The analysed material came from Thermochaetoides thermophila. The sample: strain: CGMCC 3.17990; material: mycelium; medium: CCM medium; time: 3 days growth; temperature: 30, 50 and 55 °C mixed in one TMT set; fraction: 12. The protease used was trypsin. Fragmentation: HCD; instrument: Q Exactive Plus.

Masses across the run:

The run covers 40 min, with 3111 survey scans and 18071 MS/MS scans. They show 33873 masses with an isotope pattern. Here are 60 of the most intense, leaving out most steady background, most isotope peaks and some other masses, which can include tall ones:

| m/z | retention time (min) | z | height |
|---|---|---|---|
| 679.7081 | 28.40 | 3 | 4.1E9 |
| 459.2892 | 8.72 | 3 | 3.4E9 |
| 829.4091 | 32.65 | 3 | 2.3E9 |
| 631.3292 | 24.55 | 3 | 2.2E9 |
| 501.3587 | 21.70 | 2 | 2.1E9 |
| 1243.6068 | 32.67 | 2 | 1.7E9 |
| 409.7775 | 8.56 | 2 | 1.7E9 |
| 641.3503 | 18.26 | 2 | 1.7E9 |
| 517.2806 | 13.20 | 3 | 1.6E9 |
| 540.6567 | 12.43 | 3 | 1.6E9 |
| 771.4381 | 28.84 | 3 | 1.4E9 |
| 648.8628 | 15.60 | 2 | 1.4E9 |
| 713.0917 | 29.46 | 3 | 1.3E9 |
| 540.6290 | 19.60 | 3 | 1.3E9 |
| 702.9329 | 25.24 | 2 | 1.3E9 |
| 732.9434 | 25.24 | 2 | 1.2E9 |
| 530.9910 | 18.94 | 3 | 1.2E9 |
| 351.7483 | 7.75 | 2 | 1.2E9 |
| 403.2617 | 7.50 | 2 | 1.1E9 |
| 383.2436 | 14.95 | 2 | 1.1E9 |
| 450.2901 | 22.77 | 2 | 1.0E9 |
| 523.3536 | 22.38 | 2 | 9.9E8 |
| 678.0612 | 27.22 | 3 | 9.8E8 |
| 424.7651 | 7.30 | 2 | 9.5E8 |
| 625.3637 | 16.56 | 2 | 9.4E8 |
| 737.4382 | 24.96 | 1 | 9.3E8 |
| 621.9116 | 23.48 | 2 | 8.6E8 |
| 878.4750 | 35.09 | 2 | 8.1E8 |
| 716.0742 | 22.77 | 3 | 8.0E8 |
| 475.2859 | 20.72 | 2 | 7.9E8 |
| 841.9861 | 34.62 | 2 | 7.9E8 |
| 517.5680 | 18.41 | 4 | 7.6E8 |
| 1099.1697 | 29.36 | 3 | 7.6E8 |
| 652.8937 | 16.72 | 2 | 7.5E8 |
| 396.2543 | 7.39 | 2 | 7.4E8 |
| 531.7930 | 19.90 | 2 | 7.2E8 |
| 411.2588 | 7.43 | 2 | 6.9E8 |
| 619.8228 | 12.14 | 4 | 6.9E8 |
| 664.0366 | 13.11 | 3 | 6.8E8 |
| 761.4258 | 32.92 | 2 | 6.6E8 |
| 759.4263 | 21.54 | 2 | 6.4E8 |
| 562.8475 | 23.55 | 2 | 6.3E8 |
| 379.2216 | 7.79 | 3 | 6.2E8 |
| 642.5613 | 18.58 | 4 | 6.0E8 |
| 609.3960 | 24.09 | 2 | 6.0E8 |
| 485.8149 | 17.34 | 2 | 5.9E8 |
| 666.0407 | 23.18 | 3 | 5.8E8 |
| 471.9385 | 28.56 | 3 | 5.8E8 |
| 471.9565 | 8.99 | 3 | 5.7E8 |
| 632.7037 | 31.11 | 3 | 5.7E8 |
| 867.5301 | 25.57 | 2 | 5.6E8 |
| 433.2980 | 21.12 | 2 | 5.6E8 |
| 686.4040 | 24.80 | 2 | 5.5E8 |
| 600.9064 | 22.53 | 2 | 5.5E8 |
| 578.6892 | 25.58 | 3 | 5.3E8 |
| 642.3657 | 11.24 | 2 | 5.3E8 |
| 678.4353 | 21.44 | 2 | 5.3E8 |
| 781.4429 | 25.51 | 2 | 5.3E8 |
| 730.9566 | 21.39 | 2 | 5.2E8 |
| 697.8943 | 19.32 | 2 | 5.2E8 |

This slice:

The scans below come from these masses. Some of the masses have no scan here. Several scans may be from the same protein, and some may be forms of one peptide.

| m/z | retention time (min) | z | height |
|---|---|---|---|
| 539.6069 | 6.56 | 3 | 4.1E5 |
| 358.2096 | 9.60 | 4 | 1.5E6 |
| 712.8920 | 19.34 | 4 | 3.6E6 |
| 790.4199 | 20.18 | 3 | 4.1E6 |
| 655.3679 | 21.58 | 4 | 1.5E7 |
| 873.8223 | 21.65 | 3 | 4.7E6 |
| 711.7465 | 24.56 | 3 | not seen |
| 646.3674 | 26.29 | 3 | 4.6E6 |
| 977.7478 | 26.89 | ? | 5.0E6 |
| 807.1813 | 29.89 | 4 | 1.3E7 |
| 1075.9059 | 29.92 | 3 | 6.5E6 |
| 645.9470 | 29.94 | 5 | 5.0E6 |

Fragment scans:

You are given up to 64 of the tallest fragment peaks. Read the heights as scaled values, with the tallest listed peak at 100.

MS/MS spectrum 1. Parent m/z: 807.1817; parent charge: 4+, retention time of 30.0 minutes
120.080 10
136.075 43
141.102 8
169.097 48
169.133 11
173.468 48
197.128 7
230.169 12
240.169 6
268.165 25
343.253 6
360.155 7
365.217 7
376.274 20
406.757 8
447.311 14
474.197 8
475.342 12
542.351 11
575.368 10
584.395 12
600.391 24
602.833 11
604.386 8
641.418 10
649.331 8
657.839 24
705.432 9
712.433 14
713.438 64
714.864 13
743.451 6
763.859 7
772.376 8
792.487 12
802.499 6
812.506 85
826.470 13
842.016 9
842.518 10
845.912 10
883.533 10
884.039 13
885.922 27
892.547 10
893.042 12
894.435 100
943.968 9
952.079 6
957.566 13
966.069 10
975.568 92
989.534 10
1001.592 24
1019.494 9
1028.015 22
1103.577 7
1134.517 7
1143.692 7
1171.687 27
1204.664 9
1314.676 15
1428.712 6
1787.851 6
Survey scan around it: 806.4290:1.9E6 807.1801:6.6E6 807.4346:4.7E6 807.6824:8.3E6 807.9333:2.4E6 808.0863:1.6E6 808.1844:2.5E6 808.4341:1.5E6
Call: (tmt)-LLGAEVYPVPAVPFDNPNNYNHQAK(tmt)
Probability: 0.99
Close rivals: none close
Assigned peaks: 894.44: y13^2+; 975.57: b7; 812.51: b6; 713.44: b5; 169.10: int(PA); 136.08: Imm-Y; 1171.69: b9; 885.92: y13-17^2+; 268.17: int(VPA); 657.84: y9^2+; 1028.02: y16^2+; 376.27: y1; 1314.68: y9; 712.43: y4; 447.31: y2; 957.57: b7-18; 826.47: y5; 714.86: y10^2+; 230.17: intact tag; 584.40: b4; 169.13: int(PV-28); 575.37: y3; 120.08: Imm-F; 989.53: y6; 845.91: y12^2+; 1019.49: y16-17^2+; 943.97: y14^2+; 649.33: y9-17^2+; 141.10: int(PA-28); 772.38: y11^2+; 474.20: int(PFDN); 763.86: y11-17^2+; 365.22: int(PVPA); 360.16: int(PFD); 1103.58: y7; 197.13: int(PV); 1143.69: a9; 1787.85: y13; 1428.71: y10; 343.25: b1

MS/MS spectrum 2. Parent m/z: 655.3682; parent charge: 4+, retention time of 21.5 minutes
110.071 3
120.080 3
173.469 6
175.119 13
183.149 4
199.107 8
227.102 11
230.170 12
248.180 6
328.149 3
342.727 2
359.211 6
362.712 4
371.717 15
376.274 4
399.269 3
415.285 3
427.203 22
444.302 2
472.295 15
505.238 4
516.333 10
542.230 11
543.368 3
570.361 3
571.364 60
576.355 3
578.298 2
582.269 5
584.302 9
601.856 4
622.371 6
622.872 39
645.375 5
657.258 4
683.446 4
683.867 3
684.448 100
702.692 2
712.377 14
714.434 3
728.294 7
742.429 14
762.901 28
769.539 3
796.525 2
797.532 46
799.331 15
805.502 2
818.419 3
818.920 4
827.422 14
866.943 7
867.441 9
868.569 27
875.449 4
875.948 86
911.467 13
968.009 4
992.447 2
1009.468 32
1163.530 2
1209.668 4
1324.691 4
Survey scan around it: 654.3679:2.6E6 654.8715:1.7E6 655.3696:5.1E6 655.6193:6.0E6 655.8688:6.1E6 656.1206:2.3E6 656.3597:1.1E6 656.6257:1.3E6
Call: (tmt)-EIVILAPETGK(tmt)PIAADDHDR
Probability: 0.99
Close rivals: none close
Assigned peaks: 684.45: b4; 875.95: y14^2+; 571.36: b3; 797.53: b5; 1009.47: y9; 762.90: y12^2+; 868.57: b6; 427.20: y3; 799.33: y7; 472.30: b2; 827.42: y13^2+; 712.38: y11^2+; 742.43: int(PETGK(tmt)); 175.12: y1; 911.47: y15^2+; 230.17: intact tag; 542.23: y4; 227.10: int(PE); 516.33: int(TGK(tmt)); 584.30: y14^3+; 867.44: y14-17^2+; 199.11: int(PE-28); 866.94: y14-18^2+; 728.29: y6; 359.21: b1; 645.38: int(ETGK(tmt)); 968.01: y16^2+; 505.24: y9^2+; 657.26: y5; 818.92: y13-18^2+ iso1; 683.87: y10^2+; 110.07: Imm-H; 818.42: y13-18^2+; 415.29: int(GK(tmt)); 328.15: int(PET); 543.37: a3; 769.54: a5; 992.45: y9-17; 805.50: b11^2+; 444.30: a2

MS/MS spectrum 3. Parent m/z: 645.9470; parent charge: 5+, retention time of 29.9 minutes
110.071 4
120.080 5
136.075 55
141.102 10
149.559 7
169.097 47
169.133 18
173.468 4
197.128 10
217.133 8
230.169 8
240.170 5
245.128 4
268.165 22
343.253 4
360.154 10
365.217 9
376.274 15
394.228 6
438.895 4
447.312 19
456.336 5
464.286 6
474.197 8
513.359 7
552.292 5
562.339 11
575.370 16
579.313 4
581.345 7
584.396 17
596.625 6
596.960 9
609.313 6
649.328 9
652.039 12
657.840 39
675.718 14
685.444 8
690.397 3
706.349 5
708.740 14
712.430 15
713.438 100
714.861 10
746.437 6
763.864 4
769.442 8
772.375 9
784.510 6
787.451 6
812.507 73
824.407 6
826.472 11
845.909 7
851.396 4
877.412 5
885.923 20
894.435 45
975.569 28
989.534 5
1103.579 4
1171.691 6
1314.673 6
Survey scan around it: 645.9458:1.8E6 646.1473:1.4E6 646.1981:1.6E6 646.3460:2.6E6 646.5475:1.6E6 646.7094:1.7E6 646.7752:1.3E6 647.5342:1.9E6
Same neutral mass as scan 1, at another charge and at about the same time. Recurring here: scan 1's y6, y7, y9, y9^2+, y10^2+, y11^2+, y12^2+ and y13^2+.
Call: (tmt)-LLGAEVYPVPAVPFDNPNNYNHQAK(tmt)
Probability: 0.99
Close rivals: none close
Assigned peaks: 713.44: b5; 812.51: b6; 136.08: Imm-Y; 169.10: int(PA); 894.44: y13^2+; 657.84: y9^2+; 975.57: b7; 268.17: int(VPA); 885.92: y13-17^2+; 447.31: y2; 169.13: int(PV-28); 584.40: b4; 575.37: y3; 376.27: y1; 712.43: y4; 826.47: y5; 197.13: int(PV); 360.15: int(PFD); 714.86: y10^2+; 141.10: int(PA-28); 772.38: y11^2+; 596.96: y13^3+ iso1; 649.33: y9-17^2+; 365.22: int(PVPA); 685.44: a5; 217.13: int(PF-28); 230.17: intact tag; 474.20: int(PFDN); 513.36: b3; 845.91: y12^2+; 784.51: a6; 596.63: y13^3+; 1314.67: y9; 464.29: int(PVPAV); 1171.69: b9; 609.31: y8^2+; 456.34: b2; 552.29: y7^2+; 989.53: y6; 706.35: y10-17^2+; 120.08: Imm-F; 438.90: y9^3+; 245.13: int(PF); 343.25: b1; 763.86: y11-17^2+; 1103.58: y7; 110.07: Imm-H

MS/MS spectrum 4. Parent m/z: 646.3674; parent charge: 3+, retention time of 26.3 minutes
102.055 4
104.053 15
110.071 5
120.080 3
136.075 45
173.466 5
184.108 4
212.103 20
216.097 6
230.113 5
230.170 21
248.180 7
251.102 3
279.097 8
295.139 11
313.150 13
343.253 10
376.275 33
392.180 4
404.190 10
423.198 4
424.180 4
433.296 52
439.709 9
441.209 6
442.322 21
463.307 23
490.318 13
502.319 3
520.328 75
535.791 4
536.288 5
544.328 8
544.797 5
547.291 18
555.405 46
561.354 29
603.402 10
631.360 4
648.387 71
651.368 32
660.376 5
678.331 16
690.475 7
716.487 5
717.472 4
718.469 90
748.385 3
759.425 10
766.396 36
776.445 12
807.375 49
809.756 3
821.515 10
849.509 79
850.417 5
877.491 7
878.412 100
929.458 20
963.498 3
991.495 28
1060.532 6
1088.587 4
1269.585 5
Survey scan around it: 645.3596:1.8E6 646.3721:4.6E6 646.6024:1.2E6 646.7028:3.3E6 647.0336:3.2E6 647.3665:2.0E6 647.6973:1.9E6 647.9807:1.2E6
Call: (tmt)-LVIYMPNTQSQGK(tmt)
Probability: 0.99
Close rivals: none close
Assigned peaks: 718.47: b4; 849.51: b5; 648.39: y4; 433.30: y2; 555.41: b3; 136.08: Imm-Y; 376.28: y1; 561.35: y3; 230.17: intact tag; 442.32: b2; 212.10: int(PN); 104.05: Imm-M; 313.15: int(PNT); 776.45: y5; 295.14: int(PNT-18); 343.25: b1; 759.43: y5-17; 821.52: a5; 544.33: y3-17; 877.49: y6; 690.48: a4; 441.21: int(PNTQ); 216.10: int(NT); 230.11: int(TQ); 536.29: y8-17^2+; 544.80: y8^2+; 535.79: y8-18^2+; 1088.59: y8; 184.11: int(PN-28); 631.36: y4-17; 748.39: y11^2+

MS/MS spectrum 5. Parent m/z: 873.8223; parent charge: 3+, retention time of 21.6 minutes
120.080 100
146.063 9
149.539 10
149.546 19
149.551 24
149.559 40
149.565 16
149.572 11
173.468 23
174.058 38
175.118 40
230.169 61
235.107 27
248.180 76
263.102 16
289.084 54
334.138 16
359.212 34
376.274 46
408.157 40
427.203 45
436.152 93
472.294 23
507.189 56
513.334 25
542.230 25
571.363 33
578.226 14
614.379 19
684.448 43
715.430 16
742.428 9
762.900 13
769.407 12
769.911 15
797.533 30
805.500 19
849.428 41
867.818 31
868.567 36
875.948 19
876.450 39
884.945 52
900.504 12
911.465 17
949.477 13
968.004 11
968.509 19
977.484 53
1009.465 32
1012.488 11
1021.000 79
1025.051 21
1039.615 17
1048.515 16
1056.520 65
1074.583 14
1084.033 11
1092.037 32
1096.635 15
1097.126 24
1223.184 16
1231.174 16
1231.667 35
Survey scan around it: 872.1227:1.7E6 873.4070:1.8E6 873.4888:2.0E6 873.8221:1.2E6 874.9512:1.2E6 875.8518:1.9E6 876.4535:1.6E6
Call: (tmt)-EIVILAPETGK(tmt)PIAADDHDR at M+1
Probability: 0.99
Close rivals: none close
Assigned peaks: 230.17: intact tag; 427.20: y3; 684.45: b4; 175.12: y1; 876.45: y14^2+ iso1; 868.57: b6; 359.21: b1; 571.36: b3; 1009.47: y9; 867.82: p-17^3+; 797.53: b5; 542.23: y4; 472.29: b2; 875.95: y14^2+; 968.51: y16^2+ iso1; 805.50: b11^2+; 911.47: y15^2+; 263.10: y4-17^2+; 1096.64: b17^2+; 762.90: y12^2+; 968.00: y16^2+; 742.43: int(PETGK(tmt))

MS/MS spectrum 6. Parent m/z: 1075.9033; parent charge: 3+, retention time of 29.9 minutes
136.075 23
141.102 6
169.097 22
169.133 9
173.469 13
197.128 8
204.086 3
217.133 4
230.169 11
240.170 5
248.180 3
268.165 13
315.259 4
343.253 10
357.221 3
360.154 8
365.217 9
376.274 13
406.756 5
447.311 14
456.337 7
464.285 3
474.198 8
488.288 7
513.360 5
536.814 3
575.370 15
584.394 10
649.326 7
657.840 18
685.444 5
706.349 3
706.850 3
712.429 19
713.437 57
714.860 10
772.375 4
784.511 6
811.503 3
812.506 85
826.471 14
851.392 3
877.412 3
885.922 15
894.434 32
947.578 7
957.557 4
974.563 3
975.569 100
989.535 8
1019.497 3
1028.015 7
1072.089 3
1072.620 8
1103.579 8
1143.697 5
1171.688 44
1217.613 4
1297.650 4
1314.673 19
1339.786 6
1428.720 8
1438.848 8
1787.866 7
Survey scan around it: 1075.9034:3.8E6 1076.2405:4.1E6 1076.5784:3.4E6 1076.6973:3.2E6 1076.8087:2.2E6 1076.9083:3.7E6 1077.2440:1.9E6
The same neutral mass as scan 1, in a different charge state and at about the same time. Shared peaks include that scan's y9, y9^2+, y10, y10^2+, y11^2+, y13, y13^2+ and y16^2+.
Call: (tmt)-LLGAEVYPVPAVPFDNPNNYNHQAK(tmt)
Probability: 0.99
Close rivals: none close
Assigned peaks: 975.57: b7; 812.51: b6; 713.44: b5; 1171.69: b9; 894.43: y13^2+; 136.08: Imm-Y; 169.10: int(PA); 1314.67: y9; 712.43: y4; 657.84: y9^2+; 885.92: y13-17^2+; 575.37: y3; 447.31: y2; 826.47: y5; 268.17: int(VPA); 376.27: y1; 230.17: intact tag; 714.86: y10^2+; 343.25: b1; 584.39: b4; 365.22: int(PVPA); 169.13: int(PV-28); 1438.85: b12; 1072.62: b8; 197.13: int(PV); 1428.72: y10; 989.54: y6; 1103.58: y7; 474.20: int(PFDN); 360.15: int(PFD); 1787.87: y13; 456.34: b2; 947.58: a7; 1028.02: y16^2+; 649.33: y9-17^2+; 1339.79: b11; 784.51: a6; 141.10: int(PA-28); 1143.70: a9; 685.44: a5; 513.36: b3; 1297.65: y9-17; 315.26: a1; 957.56: b7-18; 1217.61: y8; 772.38: y11^2+; 706.85: y10-17^2+ iso1; 464.29: int(PVPAV); 706.35: y10-17^2+; 1019.50: y16-17^2+

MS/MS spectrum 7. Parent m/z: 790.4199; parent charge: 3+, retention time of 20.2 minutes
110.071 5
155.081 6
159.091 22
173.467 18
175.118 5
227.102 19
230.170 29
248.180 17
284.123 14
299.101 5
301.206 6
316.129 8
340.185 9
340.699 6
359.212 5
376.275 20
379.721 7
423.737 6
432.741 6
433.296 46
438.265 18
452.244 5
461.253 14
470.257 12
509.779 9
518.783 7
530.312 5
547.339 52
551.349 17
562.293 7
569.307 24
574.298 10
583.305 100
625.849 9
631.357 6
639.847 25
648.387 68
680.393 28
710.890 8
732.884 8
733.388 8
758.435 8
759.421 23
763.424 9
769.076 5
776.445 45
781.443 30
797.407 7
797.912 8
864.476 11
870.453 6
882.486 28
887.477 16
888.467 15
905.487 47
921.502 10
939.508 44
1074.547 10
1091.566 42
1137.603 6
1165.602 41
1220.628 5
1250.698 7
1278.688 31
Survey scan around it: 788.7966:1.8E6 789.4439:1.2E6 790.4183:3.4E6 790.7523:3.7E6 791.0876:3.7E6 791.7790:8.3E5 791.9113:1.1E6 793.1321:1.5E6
Call: (tmt)-AHIETTGPEIWEQTNGK(tmt)
Probability: 0.99
Close rivals: none close
Assigned peaks: 583.31: b9^2+; 648.39: y4; 547.34: y3; 905.49: y6; 433.30: y2; 776.45: y5; 939.51: b7; 1091.57: y7; 1165.60: b9; 1278.69: b10; 781.44: b5; 230.17: intact tag; 882.49: b6; 680.39: b4; 639.85: b10^2+; 759.42: y5-17; 159.09: Imm-W; 376.28: y1; 227.10: int(PE); 438.27: b2; 551.35: b3; 887.48: y6-18; 888.47: y6-17; 284.12: int(GPE); 461.25: b7-18^2+; 470.26: b7^2+; 864.48: b6-18; 921.50: b7-18; 1074.55: y7-17; 574.30: b9-18^2+; 763.42: b5-18; 509.78: b8-18^2+; 340.19: int(PEI); 758.44: y5-18; 797.91: b12^2+ iso1; 733.39: b11^2+ iso1; 732.88: b11^2+; 316.13: int(WE); 797.41: b12^2+; 379.72: y5-18^2+; 518.78: b8^2+; 1250.70: a10; 340.70: b4^2+; 1137.60: a9; 631.36: y4-17; 301.21: b1; 155.08: int(GP); 432.74: b6-18^2+; 110.07: Imm-H; 530.31: y3-17

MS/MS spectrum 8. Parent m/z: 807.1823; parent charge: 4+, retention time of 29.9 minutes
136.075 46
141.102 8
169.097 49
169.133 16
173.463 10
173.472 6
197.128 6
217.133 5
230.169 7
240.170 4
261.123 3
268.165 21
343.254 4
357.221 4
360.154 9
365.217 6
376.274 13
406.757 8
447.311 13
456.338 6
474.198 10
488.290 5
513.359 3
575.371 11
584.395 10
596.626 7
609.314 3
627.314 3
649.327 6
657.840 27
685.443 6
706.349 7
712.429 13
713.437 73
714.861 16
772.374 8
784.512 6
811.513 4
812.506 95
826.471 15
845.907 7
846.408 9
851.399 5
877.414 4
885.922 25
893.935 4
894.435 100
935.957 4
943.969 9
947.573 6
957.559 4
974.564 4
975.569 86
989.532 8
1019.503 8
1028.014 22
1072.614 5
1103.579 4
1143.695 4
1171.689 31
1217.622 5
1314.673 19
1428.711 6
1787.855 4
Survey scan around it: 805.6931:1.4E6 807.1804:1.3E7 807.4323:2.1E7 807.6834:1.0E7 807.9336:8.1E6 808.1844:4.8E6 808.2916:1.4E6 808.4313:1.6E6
The same neutral mass as scan 3, in a different charge state and at about the same time. Shared peaks include that scan's y8^2+, y9, y9^2+, y10^2+, y11^2+, y12^2+, y13^2+ and y13^3+.
Call: (tmt)-LLGAEVYPVPAVPFDNPNNYNHQAK(tmt)
Probability: 0.99
Close rivals: none close
Assigned peaks: 894.44: y13^2+; 812.51: b6; 975.57: b7; 713.44: b5; 169.10: int(PA); 136.08: Imm-Y; 1171.69: b9; 657.84: y9^2+; 885.92: y13-17^2+; 1028.01: y16^2+; 268.17: int(VPA); 1314.67: y9; 714.86: y10^2+; 169.13: int(PV-28); 826.47: y5; 447.31: y2; 376.27: y1; 712.43: y4; 575.37: y3; 584.40: b4; 474.20: int(PFDN); 846.41: y12^2+ iso1; 943.97: y14^2+; 360.15: int(PFD); 772.37: y11^2+; 141.10: int(PA-28); 1019.50: y16-17^2+; 989.53: y6; 845.91: y12^2+; 230.17: intact tag; 706.35: y10-17^2+; 596.63: y13^3+; 365.22: int(PVPA); 649.33: y9-17^2+; 685.44: a5; 1428.71: y10; 456.34: b2; 947.57: a7; 784.51: a6; 197.13: int(PV); 1072.61: b8; 1217.62: y8; 1103.58: y7; 343.25: b1; 957.56: b7-18; 1143.70: a9; 1787.86: y13; 513.36: b3; 261.12: int(YP); 627.31: int(PAVPFD); 609.31: y8^2+

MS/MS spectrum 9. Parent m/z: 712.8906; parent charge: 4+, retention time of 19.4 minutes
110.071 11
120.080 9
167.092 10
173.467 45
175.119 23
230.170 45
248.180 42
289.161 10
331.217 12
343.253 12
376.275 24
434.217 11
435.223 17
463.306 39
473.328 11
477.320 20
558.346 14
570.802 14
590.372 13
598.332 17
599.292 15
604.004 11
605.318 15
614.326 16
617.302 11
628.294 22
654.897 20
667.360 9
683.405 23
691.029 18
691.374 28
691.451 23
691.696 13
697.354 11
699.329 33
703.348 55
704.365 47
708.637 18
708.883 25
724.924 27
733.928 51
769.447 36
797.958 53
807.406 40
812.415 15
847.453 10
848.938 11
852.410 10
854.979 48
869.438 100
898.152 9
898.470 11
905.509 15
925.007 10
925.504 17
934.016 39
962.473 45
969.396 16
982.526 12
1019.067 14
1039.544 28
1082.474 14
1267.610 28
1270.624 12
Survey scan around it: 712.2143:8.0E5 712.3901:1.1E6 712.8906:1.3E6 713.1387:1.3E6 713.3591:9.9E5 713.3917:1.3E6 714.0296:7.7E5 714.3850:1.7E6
Call: (tmt)-GLLRPGGTVVEGTAGNTGIGLAH(cam)VC(cam)R
Probability: 0.90
Close rivals: none close
Assigned peaks: 869.44: y7; 797.96: b15^2+; 733.93: b13^2+; 854.98: b16^2+; 230.17: intact tag; 934.02: b18^2+; 769.45: b14^2+; 699.33: y5; 1039.54: y9; 724.92: b13-18^2+; 708.88: p-17^4+ iso1; 683.41: b12^2+; 175.12: y1; 628.29: y4; 654.90: b11^2+; 708.64: p-17^4+; 435.22: y7^2+; 925.50: b18-17^2+; 905.51: b17^2+; 812.42: y6; 570.80: y10^2+; 1019.07: b20^2+; 590.37: b10^2+; 982.53: y8; 434.22: y3; 110.07: Imm-H; 852.41: y7-17; 925.01: b18-18^2+

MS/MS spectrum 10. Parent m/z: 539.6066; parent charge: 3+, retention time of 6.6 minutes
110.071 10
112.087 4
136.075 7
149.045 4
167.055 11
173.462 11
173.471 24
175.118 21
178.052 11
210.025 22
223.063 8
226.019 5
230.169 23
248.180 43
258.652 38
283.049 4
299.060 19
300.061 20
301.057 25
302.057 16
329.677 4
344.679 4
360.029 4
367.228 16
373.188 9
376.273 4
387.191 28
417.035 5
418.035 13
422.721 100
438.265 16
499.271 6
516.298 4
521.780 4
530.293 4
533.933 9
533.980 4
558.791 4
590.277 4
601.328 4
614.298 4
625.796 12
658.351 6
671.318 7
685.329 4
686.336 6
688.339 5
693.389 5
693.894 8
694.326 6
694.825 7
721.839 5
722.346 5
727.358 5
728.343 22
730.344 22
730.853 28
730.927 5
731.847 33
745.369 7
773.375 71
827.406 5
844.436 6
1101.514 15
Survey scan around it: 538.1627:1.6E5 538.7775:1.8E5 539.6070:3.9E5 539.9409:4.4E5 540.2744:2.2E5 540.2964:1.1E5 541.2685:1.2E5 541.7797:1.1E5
Call: (tmt)-HAYGDVGGDANRR
Probability: 0.99
Close rivals: none close
Assigned peaks: 422.72: y8^2+; 773.38: b5; 258.65: y4^2+; 387.19: b5^2+; 230.17: intact tag; 728.34: y7-17; 175.12: y1; 438.27: b2; 367.23: b1; 1101.51: b9; 625.80: y12^2+; 110.07: Imm-H; 533.93: p-17^3+; 373.19: y7^2+; 136.08: Imm-Y; 745.37: y7; 671.32: y6-17; 499.27: y4-17; 658.35: b4; 844.44: y8; 688.34: y6; 827.41: y8-17; 727.36: y7-18; 329.68: b4^2+; 590.28: y11^2+; 516.30: y4; 601.33: b3; 614.30: y5-17; 344.68: y6^2+; 112.09: Imm-R-17

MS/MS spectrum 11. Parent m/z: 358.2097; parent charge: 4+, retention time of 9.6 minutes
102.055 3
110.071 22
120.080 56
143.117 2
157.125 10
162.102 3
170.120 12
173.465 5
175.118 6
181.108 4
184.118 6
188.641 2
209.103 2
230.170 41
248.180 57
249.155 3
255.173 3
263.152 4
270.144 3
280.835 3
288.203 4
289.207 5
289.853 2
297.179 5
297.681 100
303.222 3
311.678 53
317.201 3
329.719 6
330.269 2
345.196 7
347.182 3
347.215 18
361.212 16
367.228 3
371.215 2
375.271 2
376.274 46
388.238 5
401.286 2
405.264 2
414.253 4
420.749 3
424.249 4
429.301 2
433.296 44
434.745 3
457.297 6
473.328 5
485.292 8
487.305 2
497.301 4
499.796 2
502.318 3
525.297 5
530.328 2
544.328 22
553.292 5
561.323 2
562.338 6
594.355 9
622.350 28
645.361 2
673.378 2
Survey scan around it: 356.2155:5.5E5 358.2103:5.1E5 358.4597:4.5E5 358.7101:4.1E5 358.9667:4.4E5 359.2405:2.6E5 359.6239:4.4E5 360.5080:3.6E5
Call: (tmt)-PSAHVFEGK(tmt)
Probability: 0.99
Close rivals: none close
Assigned peaks: 120.08: Imm-F; 311.68: b4^2+; 376.27: y1; 433.30: y2; 230.17: intact tag; 622.35: b4; 544.33: y3-18; 110.07: Imm-H; 361.21: b5^2+; 594.36: a4; 485.29: b3; 562.34: y3; 457.30: a3; 414.25: b2; 181.11: int(AH-28); 102.06: Imm-E; 434.75: b6^2+; 209.10: int(AH); 188.64: y1^2+

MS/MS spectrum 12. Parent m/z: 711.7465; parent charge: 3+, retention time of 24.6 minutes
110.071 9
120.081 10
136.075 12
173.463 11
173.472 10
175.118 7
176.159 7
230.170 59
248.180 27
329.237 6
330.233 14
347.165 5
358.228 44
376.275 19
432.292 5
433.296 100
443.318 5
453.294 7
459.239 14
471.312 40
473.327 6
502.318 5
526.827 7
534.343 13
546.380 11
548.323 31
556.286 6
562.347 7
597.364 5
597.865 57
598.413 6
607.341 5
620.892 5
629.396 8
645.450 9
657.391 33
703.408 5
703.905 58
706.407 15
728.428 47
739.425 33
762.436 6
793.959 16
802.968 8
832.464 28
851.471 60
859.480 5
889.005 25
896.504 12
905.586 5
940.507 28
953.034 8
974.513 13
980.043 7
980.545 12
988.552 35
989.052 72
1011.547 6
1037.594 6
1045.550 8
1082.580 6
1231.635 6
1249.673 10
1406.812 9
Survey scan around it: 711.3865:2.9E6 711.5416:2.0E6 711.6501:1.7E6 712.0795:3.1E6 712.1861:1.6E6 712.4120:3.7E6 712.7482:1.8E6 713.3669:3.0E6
Call: (tmt)-QLWAPDAAFK(tmt)NGK(tmt)
Probability: 0.90
Close rivals: none close
Assigned peaks: 433.30: y2; 230.17: intact tag; 728.43: b4; 358.23: b1; 471.31: b2; 657.39: b3; 940.51: b6; 376.28: y1; 793.96: b10^2+; 330.23: a1; 120.08: Imm-F; 629.40: a3; 1082.58: b8; 1011.55: b7; 443.32: a2; 859.48: int(PDAAFK(tmt)); 703.41: y9^2+

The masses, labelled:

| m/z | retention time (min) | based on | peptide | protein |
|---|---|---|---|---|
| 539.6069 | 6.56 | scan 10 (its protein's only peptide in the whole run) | (tmt)-HAYGDVGGDANRR | DNA primase large subunit (G0SH20) (rests on one peptide) |
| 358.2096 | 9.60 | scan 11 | (tmt)-PSAHVFEGK(tmt) | Xylosidase-like protein (G0S0W1) |
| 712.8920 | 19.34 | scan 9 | (tmt)-GLLRPGGTVVEGTAGNTGIGLAH(cam)VC(cam)R | Cysteine synthase 1 (G0SHG2) |
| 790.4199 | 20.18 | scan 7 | (tmt)-AHIETTGPEIWEQTNGK(tmt) | Cysteine synthase 1 (G0SHG2) |
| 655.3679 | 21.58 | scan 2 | (tmt)-EIVILAPETGK(tmt)PIAADDHDR | Xylosidase-like protein (G0S0W1) |
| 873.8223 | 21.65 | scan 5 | (tmt)-EIVILAPETGK(tmt)PIAADDHDR at M+1 | Xylosidase-like protein (G0S0W1) |
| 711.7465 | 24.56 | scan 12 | (tmt)-QLWAPDAAFK(tmt)NGK(tmt) | Xylosidase-like protein (G0S0W1) |
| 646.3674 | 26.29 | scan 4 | (tmt)-LVIYMPNTQSQGK(tmt) | Cysteine synthase 1 (G0SHG2) |
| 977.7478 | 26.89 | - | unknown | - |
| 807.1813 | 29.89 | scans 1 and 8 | (tmt)-LLGAEVYPVPAVPFDNPNNYNHQAK(tmt) | Cysteine synthase 1 (G0SHG2) |
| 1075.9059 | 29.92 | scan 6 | (tmt)-LLGAEVYPVPAVPFDNPNNYNHQAK(tmt) | Cysteine synthase 1 (G0SHG2) |
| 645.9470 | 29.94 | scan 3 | (tmt)-LLGAEVYPVPAVPFDNPNNYNHQAK(tmt) | Cysteine synthase 1 (G0SHG2) |

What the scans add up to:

- Scans 1, 3, 4, 6, 7, 8 and 9: 4 peptides of Cysteine synthase 1 (CTHT_0069910, G0SHG2, Chaetomium thermophilum). These scans cover residues 93-118, 124-136, 142-166 and 189-205 of its 375 residues.
- Scans 2, 5, 11 and 12: 3 peptides of Xylosidase-like protein (CTHT_0011440, G0S0W1, Chaetomium thermophilum). These scans cover residues 13-21, 80-92 and 205-224 of its 327 residues.